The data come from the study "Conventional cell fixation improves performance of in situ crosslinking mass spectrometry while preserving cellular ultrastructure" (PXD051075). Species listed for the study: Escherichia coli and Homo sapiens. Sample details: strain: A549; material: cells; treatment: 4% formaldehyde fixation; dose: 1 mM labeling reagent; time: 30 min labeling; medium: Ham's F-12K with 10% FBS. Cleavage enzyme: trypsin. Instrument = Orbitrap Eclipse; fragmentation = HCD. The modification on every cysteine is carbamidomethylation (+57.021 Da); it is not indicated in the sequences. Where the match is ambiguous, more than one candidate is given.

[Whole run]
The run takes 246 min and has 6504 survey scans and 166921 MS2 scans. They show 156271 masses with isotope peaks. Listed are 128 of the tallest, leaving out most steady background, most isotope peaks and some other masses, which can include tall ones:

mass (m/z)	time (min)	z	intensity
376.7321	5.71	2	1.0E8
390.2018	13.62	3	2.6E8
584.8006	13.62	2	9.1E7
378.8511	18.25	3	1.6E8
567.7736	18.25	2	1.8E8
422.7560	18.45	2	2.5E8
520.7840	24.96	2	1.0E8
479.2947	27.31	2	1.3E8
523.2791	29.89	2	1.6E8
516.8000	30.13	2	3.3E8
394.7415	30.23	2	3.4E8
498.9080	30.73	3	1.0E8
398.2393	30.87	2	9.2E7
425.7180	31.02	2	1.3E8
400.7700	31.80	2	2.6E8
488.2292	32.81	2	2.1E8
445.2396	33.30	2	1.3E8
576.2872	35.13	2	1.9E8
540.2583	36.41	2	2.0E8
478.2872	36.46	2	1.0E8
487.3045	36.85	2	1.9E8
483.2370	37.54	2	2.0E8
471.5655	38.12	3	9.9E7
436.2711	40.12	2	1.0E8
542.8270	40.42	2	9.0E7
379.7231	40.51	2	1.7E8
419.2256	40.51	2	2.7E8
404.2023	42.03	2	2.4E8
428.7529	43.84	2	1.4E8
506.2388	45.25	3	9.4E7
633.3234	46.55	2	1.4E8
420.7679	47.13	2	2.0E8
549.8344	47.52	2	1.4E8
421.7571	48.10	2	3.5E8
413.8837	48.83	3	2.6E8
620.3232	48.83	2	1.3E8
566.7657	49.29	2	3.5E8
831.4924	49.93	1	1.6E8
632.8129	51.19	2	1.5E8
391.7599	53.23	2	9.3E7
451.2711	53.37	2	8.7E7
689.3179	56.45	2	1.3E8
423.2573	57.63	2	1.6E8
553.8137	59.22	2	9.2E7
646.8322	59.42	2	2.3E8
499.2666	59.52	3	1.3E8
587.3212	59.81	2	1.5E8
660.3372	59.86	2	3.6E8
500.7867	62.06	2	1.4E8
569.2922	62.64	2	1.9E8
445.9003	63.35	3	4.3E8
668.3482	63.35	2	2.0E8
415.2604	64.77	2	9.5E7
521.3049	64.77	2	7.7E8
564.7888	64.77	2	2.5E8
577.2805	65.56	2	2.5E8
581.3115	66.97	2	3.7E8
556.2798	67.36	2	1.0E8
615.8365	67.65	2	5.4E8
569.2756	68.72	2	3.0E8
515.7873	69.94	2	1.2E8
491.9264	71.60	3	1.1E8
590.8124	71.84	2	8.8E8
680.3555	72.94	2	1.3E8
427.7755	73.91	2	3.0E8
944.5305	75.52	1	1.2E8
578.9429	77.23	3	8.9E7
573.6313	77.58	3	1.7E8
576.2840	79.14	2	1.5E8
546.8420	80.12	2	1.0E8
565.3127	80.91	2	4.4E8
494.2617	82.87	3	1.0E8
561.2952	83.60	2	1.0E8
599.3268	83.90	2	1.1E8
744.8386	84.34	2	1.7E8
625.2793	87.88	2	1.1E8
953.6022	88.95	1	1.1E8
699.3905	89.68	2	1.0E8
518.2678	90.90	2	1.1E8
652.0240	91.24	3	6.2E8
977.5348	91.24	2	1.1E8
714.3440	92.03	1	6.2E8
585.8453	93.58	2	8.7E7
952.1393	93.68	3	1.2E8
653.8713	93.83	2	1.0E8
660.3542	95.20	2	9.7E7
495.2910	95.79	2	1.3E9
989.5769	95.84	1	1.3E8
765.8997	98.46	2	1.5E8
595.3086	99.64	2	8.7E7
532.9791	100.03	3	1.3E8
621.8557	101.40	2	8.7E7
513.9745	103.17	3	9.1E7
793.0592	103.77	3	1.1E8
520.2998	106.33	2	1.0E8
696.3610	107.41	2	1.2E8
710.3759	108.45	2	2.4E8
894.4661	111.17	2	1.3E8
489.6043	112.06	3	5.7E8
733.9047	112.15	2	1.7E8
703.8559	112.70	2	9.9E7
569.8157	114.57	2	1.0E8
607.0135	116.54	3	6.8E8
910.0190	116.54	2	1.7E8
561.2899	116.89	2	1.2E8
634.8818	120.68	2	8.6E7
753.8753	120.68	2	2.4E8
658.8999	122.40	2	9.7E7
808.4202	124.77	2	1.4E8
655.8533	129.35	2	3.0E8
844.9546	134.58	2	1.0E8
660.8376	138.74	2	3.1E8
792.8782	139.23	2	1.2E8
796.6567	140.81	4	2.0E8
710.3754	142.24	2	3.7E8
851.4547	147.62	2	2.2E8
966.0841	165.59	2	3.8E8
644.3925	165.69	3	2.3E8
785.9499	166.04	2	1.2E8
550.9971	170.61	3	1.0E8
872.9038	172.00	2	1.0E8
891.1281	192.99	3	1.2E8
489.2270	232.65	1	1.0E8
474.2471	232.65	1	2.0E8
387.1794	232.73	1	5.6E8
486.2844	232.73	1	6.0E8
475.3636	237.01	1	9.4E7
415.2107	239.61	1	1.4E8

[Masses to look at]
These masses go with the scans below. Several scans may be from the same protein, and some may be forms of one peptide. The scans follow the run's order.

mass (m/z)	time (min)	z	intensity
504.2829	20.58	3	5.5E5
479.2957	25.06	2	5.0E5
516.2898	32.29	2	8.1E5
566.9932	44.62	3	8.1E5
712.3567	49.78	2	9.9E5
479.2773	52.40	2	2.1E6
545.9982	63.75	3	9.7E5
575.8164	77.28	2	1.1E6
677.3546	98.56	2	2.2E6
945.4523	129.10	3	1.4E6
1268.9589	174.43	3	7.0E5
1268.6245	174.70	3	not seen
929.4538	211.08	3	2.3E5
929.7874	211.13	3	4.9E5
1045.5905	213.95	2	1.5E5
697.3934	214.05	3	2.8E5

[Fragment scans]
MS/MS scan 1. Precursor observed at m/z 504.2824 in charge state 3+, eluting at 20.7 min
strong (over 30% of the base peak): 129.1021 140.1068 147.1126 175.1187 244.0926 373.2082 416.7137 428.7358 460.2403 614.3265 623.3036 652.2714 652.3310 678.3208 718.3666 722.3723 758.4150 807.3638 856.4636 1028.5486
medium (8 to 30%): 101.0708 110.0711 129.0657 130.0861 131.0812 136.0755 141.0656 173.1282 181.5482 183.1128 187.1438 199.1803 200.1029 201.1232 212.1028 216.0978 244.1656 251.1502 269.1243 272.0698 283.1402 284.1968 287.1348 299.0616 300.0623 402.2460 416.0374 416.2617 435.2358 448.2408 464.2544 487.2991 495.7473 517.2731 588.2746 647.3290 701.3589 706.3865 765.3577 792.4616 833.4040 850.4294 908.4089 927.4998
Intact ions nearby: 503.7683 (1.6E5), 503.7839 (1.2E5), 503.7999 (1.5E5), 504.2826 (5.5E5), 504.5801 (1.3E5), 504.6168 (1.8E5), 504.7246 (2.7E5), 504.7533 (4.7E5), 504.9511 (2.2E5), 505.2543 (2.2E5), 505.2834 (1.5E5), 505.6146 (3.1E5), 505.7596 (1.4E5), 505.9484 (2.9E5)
Fragment annotation:
101.0708 immonium Q
175.1187 y1
283.1402 internal-APN
284.1968 b2
402.2460 y3
428.7358 y7(2+)
464.2544 y8(2+)
517.2731 y4
614.3265 y11(2+)
706.3865 y12(2+)
856.4636 y7
927.4998 y8
1028.5486 y9
Peptide matches:
  VK[Propionyl]AQTAPNKDVQR (0.90)

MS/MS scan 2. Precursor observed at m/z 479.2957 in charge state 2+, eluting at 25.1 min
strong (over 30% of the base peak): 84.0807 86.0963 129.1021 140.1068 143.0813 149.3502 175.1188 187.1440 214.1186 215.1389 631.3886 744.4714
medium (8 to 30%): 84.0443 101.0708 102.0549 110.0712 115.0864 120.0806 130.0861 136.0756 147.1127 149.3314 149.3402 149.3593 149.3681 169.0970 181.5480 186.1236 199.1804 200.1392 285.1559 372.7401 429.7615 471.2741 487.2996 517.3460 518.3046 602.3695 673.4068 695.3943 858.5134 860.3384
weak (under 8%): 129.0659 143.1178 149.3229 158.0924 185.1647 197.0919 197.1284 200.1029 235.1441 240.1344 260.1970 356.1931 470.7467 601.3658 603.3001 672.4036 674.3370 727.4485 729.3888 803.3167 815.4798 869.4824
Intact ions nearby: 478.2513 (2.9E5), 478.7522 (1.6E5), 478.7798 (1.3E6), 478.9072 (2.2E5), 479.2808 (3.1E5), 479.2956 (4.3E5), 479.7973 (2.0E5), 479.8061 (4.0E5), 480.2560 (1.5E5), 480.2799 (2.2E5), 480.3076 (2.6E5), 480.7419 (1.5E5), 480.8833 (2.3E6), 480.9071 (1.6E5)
Fragment annotation:
84.0807 immonium K-NH3
86.0963 immonium L/I
158.0924 y1-NH3
175.1188 y1
186.1236 a2
197.0919 b2-NH3
214.1186 b2
372.7401 y6(2+)
429.7615 y7(2+)
517.3460 y4
631.3886 y5
727.4485 y6-NH3
744.4714 y6
858.5134 y7
Peptide matches:
  VNLNTIKR (0.99)
Probable second peptide in the scan: AAAAAAALQAK (2+, m/z 478.78): b2 143.0813, y1 147.1127, b4 285.1559, b5 356.1931, y6 601.3658, y7 672.4036

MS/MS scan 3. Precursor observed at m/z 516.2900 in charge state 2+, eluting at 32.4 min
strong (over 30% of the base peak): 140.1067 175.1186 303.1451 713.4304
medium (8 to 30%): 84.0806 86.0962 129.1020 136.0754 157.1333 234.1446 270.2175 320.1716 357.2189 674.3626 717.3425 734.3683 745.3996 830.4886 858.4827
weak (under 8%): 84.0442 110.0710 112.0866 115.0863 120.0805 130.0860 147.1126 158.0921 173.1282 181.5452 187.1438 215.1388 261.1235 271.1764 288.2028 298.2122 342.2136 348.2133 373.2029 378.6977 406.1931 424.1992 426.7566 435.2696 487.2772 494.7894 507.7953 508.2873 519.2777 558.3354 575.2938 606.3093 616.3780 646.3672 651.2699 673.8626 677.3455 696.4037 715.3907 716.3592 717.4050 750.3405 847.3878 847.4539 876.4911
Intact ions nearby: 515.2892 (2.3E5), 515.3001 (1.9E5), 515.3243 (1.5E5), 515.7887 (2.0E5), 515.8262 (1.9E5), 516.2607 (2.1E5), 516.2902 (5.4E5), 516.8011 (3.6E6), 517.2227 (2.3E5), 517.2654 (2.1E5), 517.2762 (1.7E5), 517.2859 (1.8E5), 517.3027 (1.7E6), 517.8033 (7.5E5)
Fragment annotation:
84.0442 immonium Q-NH3
84.0806 immonium K-NH3
86.0962 immonium L/I
129.1020 y1-H2O
130.0860 y1-NH3
147.1126 y1
157.1333 a1
234.1446 y2
270.2175 a2
298.2122 b2
406.1931 y4
519.2777 y5
606.3093 y6
716.3592 y7-H2O
717.3425 y7-NH3
734.3683 y7
847.4539 y8
Peptide matches:
  K[Propionyl]IQSLGDSK (0.75)

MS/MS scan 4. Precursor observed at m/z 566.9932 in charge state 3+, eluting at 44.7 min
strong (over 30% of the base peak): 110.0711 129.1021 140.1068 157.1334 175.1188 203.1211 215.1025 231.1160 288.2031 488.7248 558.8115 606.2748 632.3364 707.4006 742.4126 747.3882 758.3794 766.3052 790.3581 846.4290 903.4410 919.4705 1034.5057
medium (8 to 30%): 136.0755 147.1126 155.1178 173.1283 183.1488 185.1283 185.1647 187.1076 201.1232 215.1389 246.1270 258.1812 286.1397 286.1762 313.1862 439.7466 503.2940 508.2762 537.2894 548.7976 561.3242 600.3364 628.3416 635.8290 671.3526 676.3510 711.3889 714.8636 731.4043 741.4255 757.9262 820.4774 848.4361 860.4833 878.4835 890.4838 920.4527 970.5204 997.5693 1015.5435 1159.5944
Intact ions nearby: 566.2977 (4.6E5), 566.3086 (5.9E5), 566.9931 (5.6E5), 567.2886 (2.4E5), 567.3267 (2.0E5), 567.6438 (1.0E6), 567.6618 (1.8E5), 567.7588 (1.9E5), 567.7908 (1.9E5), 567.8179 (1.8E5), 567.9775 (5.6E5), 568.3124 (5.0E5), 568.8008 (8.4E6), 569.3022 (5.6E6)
Fragment annotation:
110.0711 immonium H
129.1021 y1-H2O
147.1126 y1
157.1334 a1
258.1812 a2
286.1762 b2
439.7466 y8(2+)
508.2762 y9(2+)
600.3364 y11(2+)
628.3416 y6
707.4006 y13(2+)
711.3889 b13-H2O(2+)
741.4255 y7
757.9262 y14(2+)
878.4835 y8
1015.5435 y9
Peptide matches:
  K[Propionyl]TTLALHHLSSGHLK (0.90)

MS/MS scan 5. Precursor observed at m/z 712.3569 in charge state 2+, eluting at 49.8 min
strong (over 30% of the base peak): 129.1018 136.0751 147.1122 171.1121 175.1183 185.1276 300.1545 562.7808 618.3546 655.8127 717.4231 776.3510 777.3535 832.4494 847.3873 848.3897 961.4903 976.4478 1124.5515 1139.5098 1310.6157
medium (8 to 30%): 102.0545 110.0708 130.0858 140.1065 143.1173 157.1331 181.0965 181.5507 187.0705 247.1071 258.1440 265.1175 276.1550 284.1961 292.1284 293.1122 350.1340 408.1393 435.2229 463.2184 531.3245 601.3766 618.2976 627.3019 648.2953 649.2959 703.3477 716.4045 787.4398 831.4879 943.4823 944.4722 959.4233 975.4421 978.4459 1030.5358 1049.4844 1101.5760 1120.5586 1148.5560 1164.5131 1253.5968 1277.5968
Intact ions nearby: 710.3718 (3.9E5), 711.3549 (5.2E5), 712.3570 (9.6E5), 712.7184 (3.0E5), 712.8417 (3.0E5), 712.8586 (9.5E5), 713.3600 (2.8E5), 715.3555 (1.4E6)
Fragment annotation:
102.0545 immonium E
129.1018 y1-H2O
130.0858 y1-NH3
136.0751 immonium Y
143.1173 a2
147.1122 y1
171.1121 b2
187.0705 internal-GE
258.1440 y2-H2O
265.1175 internal-EY-CO
276.1550 y2
293.1122 internal-EY
300.1545 b3
350.1340 internal-GEY
408.1393 internal-YED
435.2229 a4
463.2184 b4
531.3245 y4
562.7808 y9(2+)
618.2976 y10-H2O(2+)
618.3546 y5
627.3019 y10(2+)
655.8127 y11(2+)
703.3477 precursor-H2O(2+)
717.4231 y6
832.4494 y7
943.4823 y8-H2O
944.4722 y8-NH3
961.4903 y8
1049.4844 b9
1120.5586 a10
1124.5515 y9
1148.5560 b10
1253.5968 y10
1277.5968 b11
1310.6157 y11
Peptide matches:
  LGEYEDVSRVEK (0.99)

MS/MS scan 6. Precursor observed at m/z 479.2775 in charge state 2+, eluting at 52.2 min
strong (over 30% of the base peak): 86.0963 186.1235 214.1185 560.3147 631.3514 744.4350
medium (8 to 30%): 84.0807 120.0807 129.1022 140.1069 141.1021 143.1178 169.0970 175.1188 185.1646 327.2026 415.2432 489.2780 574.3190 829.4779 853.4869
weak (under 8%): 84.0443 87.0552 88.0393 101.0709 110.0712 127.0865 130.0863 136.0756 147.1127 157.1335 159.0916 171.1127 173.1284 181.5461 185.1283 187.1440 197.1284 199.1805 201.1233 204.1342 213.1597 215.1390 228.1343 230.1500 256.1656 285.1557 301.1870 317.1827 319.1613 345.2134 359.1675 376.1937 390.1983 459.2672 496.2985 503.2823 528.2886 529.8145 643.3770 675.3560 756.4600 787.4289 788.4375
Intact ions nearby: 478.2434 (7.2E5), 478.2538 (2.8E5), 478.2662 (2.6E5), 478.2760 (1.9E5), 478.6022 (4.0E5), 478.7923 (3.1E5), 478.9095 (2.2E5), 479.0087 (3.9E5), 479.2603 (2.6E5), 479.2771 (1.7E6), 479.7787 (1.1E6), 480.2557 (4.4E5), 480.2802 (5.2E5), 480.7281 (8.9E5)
Fragment annotation:
86.0963 immonium L/I
87.0552 a1
157.1335 internal-IA-CO
175.1188 y1
185.1283 internal-IA
185.1646 internal-VI-CO
186.1235 a2
213.1597 internal-VI
214.1185 b2
228.1343 internal-LN
256.1656 internal-IAA
327.2026 b3
359.1675 y3-NH3
376.1937 y3
489.2780 y4
560.3147 y5
631.3514 y6
744.4350 y7
Peptide matches:
  NVIAALNSR (0.99)

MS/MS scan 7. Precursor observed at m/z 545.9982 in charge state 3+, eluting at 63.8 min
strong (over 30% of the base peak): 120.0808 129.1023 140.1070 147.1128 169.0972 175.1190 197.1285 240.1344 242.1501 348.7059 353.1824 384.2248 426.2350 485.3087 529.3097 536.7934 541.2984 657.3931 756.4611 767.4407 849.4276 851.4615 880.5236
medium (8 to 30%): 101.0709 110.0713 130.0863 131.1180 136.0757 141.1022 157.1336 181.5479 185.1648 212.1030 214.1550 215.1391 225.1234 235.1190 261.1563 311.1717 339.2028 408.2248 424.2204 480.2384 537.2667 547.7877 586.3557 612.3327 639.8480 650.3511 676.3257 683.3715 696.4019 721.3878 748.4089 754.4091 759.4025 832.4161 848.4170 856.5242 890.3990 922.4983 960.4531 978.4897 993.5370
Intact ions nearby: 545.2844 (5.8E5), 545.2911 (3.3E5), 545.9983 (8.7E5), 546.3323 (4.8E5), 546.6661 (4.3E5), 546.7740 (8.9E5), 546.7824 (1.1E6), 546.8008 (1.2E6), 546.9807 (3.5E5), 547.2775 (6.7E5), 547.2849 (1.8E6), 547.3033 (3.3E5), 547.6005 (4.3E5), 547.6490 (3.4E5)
Fragment annotation: none
Peptide matches: no peptide assigned

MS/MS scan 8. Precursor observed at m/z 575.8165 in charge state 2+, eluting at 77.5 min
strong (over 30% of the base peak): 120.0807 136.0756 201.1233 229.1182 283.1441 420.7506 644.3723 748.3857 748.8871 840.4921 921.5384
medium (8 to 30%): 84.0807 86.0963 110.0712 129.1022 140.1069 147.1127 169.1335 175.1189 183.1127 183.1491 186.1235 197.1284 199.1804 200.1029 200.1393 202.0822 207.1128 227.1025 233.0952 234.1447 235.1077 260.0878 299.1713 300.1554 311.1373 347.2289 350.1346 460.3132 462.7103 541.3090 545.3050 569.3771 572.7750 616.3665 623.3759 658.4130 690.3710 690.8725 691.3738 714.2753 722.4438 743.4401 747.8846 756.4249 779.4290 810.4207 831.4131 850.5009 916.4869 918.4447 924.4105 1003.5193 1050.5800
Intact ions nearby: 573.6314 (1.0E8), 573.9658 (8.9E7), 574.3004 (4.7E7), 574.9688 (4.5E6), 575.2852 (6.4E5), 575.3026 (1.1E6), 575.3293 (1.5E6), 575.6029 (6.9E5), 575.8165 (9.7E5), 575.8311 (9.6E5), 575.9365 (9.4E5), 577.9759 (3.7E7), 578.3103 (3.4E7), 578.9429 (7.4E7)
Fragment annotation:
120.0807 immonium F
136.0756 immonium Y
175.1189 y1
283.1441 a2
311.1373 b2
420.7506 y7(2+)
545.3050 y4
644.3723 y5
743.4401 y6
840.4921 y7
Peptide matches:
  FYPVVK[Propionyl]EGR (0.90)

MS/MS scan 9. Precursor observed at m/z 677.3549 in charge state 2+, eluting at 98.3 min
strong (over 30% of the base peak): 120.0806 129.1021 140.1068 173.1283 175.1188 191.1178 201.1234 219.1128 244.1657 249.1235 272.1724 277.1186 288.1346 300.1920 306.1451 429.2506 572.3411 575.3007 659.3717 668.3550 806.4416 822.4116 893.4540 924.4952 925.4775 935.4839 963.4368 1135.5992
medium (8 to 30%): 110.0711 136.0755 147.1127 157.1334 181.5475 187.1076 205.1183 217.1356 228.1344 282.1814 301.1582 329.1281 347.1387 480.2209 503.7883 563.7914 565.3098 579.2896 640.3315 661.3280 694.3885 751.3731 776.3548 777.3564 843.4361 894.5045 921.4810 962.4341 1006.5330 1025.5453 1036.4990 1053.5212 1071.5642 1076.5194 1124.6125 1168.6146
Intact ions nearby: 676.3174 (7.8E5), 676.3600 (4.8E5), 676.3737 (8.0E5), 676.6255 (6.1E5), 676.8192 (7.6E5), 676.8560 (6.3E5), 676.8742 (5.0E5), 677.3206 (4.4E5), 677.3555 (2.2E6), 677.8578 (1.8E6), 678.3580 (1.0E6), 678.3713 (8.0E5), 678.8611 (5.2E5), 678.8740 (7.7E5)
Fragment annotation:
120.0806 immonium F
129.1021 y1-H2O
147.1127 y1
191.1178 a2
219.1128 b2
288.1346 b3-H2O
306.1451 b3
572.3411 y5
659.3717 y6
668.3550 precursor-H2O(2+)
806.4416 y7
935.4839 y8
1135.5992 y10
Peptide matches:
  FASLEFSPGSK[Propionyl]K (0.90)

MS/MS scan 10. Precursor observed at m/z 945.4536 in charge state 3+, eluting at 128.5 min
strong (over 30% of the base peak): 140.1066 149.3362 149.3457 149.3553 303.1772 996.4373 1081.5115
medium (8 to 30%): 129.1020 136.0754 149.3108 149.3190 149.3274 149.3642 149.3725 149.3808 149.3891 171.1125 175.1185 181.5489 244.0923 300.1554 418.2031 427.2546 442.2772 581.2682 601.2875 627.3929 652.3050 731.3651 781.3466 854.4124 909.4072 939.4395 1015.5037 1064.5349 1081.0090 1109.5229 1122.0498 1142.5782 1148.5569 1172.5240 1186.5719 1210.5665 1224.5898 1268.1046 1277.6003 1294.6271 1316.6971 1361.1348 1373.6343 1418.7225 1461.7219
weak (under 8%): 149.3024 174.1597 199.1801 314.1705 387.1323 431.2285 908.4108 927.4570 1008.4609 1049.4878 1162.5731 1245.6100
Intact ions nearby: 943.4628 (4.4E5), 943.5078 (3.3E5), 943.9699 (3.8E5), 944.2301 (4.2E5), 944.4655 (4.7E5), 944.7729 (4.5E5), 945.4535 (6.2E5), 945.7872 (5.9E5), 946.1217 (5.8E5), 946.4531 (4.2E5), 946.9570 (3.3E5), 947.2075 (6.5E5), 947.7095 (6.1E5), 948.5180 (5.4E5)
Relative to scan 5, the neutral mass is about 1410.64 Da heavier. The peaks in common include that scan's b2, b3, b9, b10 and b11. Moved by the same mass, divided by the ion's charge: scan 5's y9(2+) to 1268.1046 (y20(2+) here), y11(2+) to 1361.1348 (y22(2+) here).
Fragment annotation:
136.0754 immonium Y
171.1125 b2
175.1185 y1
244.0923 internal-DQ
300.1554 b3
303.1772 y2
314.1705 internal-EK[Propionyl]
418.2031 y3
442.2772 internal-VSRV
581.2682 y4
652.3050 y5
731.3651 b12(2+)
781.3466 y6
854.4124 b14-H2O(2+)
909.4072 y7
996.4373 y8
1049.4878 b9
1064.5349 y17(2+)
1109.5229 y9
1122.0498 y18(2+)
1148.5569 b10
1186.5719 y19(2+)
1210.5665 y10
1268.1046 y20(2+)
1277.6003 b11
1361.1348 y22(2+)
1373.6343 y11
1461.7219 b12
Peptide matches:
  LGEYEDVSRVEK[Propionyl]YTISQEAYDQR (0.90)

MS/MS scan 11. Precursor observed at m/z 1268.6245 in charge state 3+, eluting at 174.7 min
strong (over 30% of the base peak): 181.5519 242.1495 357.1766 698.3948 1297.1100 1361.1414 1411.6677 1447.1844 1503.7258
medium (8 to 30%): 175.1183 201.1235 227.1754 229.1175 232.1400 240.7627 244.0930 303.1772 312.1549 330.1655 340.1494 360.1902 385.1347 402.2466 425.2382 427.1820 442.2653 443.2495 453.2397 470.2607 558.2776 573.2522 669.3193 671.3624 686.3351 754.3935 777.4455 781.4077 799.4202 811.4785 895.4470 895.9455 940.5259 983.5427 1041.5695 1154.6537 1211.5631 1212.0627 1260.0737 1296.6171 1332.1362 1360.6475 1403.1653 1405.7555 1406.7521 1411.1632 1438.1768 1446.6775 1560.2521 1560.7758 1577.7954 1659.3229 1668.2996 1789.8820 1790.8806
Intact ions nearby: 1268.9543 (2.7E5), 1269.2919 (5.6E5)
Fragment annotation:
175.1183 y1
201.1235 internal-IS
227.1754 internal-LL
229.1175 internal-DI
232.1400 y2
242.1495 b2
244.0930 internal-QD
303.1772 y3
312.1549 internal-ISE-H2O
330.1655 internal-ISE
340.1494 b3-NH3
357.1766 b3
385.1347 internal-PDGD
402.2466 y4
427.1820 internal-EAEP
442.2653 a4
443.2495 internal-ISEL
453.2397 b4-NH3
470.2607 b4
686.3351 b6
698.3948 y7
781.4077 b7-H2O
799.4202 b7
811.4785 y8
895.4470 y17(2+)
895.9455 y17(2+) isotope
940.5259 y9
983.5427 b9
1041.5695 y10
1154.6537 y11
1211.5631 y23(2+)
1260.0737 b25-NH3(2+)
1296.6171 y25(2+)
1297.1100 y25(2+) isotope
1332.1362 y26(2+)
1360.6475 y27(2+)
1361.1414 y27(2+) isotope
1405.7555 y13
1406.7521 y13 isotope
1411.1632 y28(2+)
1411.6677 y28(2+) isotope
1438.1768 y29-NH3(2+)
1446.6775 y29(2+)
1447.1844 y29(2+) isotope
1560.7758 y15-NH3
1577.7954 y15
1789.8820 y17
1790.8806 y17 isotope
Peptide matches:
  LQDISELLATGAGLSESEAEPDGDHNITELPQAVAGR (0.99)

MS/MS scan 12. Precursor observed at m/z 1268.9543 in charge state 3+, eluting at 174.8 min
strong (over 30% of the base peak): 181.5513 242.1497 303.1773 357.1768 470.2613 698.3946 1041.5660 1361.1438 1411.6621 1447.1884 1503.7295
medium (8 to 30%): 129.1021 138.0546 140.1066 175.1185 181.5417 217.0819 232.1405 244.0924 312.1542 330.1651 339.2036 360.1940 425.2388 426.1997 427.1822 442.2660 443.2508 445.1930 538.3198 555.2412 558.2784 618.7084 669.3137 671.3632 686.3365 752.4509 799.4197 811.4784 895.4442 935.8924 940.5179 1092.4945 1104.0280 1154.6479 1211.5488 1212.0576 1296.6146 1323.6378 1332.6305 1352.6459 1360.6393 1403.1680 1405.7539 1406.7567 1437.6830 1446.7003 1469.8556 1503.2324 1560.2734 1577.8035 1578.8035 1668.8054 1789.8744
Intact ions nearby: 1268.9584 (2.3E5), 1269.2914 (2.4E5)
Fragment annotation: none
Peptide matches: no confident match

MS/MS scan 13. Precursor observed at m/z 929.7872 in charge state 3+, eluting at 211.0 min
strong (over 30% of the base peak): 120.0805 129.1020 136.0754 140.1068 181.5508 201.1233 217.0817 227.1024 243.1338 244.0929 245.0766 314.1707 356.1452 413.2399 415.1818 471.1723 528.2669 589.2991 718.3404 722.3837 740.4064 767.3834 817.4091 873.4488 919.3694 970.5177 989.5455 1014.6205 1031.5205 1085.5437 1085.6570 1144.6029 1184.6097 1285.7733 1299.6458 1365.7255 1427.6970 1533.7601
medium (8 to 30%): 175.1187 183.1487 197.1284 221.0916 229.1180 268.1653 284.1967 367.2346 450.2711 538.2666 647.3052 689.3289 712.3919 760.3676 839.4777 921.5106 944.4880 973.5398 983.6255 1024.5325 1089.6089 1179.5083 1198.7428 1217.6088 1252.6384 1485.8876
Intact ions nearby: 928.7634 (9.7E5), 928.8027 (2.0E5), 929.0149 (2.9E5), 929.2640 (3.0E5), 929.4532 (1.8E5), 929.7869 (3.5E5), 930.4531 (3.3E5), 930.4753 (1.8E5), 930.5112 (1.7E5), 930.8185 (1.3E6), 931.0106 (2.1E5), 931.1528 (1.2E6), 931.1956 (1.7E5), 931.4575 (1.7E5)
Fragment annotation:
120.0805 immonium F
136.0754 immonium Y
221.0916 b2
243.1338 y2-H2O
528.2669 y5-H2O
538.2666 b5
722.3837 b6
873.4488 b8-NH3
989.5455 b9
1179.5083 y10
Peptide matches:
  YGAFVK[Propionyl]PAVVTVGDFPEEDYGLDEI at M+1 (0.40)

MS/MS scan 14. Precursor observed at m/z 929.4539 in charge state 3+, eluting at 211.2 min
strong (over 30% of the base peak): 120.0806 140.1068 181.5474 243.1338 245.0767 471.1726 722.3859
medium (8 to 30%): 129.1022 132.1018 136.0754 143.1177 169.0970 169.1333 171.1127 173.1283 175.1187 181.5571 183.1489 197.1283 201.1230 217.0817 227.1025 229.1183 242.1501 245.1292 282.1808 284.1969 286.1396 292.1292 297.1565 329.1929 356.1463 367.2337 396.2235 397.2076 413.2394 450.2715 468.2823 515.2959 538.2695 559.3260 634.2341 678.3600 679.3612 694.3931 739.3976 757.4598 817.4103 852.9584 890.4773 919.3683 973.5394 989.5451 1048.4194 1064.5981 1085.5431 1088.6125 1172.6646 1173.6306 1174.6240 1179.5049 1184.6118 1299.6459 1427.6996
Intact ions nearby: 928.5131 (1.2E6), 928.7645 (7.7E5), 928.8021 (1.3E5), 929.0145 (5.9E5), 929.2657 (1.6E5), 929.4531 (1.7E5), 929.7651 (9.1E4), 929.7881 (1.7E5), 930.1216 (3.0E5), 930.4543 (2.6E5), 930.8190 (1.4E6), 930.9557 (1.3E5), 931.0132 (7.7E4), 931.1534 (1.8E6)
Fragment annotation:
120.0806 immonium F
132.1018 y1
136.0754 immonium Y
243.1338 y2-H2O
286.1396 internal-GLD
292.1292 b3
356.1463 internal-PEE
367.2337 internal-PAVV
468.2823 internal-PAVVT
471.1726 internal-PEED
538.2695 b5
634.2341 internal-PEEDY
694.3931 a6
722.3859 b6
852.9584 b16(2+)
890.4773 b8
989.5451 b9
1088.6125 b10
1179.5049 y10
Peptide matches:
  YGAFVK[Propionyl]PAVVTVGDFPEEDYGLDEI (0.40)

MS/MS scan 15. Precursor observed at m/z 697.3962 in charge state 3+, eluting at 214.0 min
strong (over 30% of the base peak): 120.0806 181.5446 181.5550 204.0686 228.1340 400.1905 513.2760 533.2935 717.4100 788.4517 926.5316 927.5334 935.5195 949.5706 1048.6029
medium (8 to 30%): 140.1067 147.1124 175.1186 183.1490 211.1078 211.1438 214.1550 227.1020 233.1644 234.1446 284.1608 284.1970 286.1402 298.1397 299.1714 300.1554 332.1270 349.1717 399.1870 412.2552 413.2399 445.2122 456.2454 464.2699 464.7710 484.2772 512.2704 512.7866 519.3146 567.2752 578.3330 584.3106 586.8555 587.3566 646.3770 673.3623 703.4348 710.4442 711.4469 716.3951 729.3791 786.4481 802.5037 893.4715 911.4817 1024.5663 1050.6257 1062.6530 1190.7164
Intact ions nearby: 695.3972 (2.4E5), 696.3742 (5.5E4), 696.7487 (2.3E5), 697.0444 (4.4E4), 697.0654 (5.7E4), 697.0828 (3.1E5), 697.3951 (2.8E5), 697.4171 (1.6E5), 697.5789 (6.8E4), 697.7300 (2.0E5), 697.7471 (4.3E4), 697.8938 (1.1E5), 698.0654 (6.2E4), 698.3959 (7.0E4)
Fragment annotation:
120.0806 immonium F
147.1124 y1
211.1078 b2-NH3
228.1340 b2
234.1446 y2
299.1714 b3
349.1717 y3
412.2552 b4
413.2399 internal-LK[Propionyl]D
484.2772 internal-ALK[Propionyl]D
533.2935 y4
646.3770 y5
717.4100 y6
729.3791 b7
788.4517 y7
911.4817 b9-H2O
935.5195 y8
1024.5663 b10-H2O
1048.6029 y9
Peptide matches:
  VQALTTDISLIFAALK[Propionyl]DSK (0.90)

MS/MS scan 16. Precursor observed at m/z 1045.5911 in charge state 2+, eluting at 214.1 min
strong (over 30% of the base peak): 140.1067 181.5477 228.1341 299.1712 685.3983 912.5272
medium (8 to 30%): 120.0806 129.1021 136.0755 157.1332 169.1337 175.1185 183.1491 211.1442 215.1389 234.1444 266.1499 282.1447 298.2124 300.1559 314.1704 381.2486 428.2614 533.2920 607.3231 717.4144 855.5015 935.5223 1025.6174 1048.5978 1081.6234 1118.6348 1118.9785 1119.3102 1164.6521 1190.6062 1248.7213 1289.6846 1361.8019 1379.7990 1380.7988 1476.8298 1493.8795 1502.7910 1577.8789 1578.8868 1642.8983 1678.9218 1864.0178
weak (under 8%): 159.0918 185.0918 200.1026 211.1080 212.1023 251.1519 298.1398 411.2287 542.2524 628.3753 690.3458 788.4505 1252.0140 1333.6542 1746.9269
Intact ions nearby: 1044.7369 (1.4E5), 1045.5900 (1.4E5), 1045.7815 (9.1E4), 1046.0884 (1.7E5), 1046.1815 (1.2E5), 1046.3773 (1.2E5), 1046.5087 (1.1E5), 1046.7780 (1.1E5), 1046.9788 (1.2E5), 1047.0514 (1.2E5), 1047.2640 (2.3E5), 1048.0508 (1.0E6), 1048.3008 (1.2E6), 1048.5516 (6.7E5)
The same neutral mass as scan 15, at another charge and at about the same time. The peaks in common include that scan's b2, b3, y2, y4, y6, y7, y8 and y9.
Fragment annotation:
120.0806 immonium F
129.1021 y1-H2O
211.1080 b2-NH3
228.1341 b2
234.1444 y2
282.1447 b3-NH3
299.1712 b3
533.2920 y4
717.4144 y6
788.4505 y7
935.5223 y8
1048.5978 y9
1248.7213 y11
1361.8019 y12
1476.8298 y13
1577.8789 y14
1578.8868 y14 isotope
1678.9218 y15
Peptide matches:
  VQALTTDISLIFAALK[Propionyl]DSK (0.85)

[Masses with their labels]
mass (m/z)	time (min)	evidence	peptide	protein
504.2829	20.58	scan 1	VK[Propionyl]AQTAPNKDVQR	AARS1
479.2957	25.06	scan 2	VNLNTIKR	PPAN
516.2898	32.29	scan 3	K[Propionyl]IQSLGDSK (uncertain)	AARS1, if the peptide is right
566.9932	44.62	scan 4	K[Propionyl]TTLALHHLSSGHLK	EMC1
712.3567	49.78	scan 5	LGEYEDVSRVEK	TBCB
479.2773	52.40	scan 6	NVIAALNSR	EMC1
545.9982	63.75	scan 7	unassigned	-
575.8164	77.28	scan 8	FYPVVK[Propionyl]EGR	LARP1
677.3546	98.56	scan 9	FASLEFSPGSK[Propionyl]K	EMC1
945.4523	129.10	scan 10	LGEYEDVSRVEK[Propionyl]YTISQEAYDQR	TBCB
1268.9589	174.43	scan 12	unassigned	-
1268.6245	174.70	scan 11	LQDISELLATGAGLSESEAEPDGDHNITELPQAVAGR	PPAN
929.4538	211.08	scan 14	YGAFVK[Propionyl]PAVVTVGDFPEEDYGLDEI (only a guess)	TBCB, if the peptide is right
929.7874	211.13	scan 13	YGAFVK[Propionyl]PAVVTVGDFPEEDYGLDEI at M+1 (only a guess)	TBCB, if the peptide is right
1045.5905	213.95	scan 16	VQALTTDISLIFAALK[Propionyl]DSK	LARP1
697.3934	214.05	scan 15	VQALTTDISLIFAALK[Propionyl]DSK	LARP1

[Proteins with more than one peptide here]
- Scans 2 and 11: 2 peptides of Suppressor of SWI4 1 homolog (PPAN, Q9NQ55). These scans cover residues 172-179 and 224-260 of its 473 residues.
- Scans 4, 6 and 9: 3 peptides of ER membrane protein complex subunit 1 (EMC1, Q8N766). These scans cover residues 42-53, 61-69 and 148-162 of its 993 residues.
- Scans 5 and 10: 2 peptides of Tubulin-folding cofactor B (TBCB, Q99426). These scans cover residues 95-117 of its 244 residues. Scans 13 and 14 may belong here too.
- Scans 8, 15 and 16: 2 peptides of La-related protein 1 (LARP1, Q6PKG0). These scans cover residues 447-465 and 800-808 of its 1096 residues.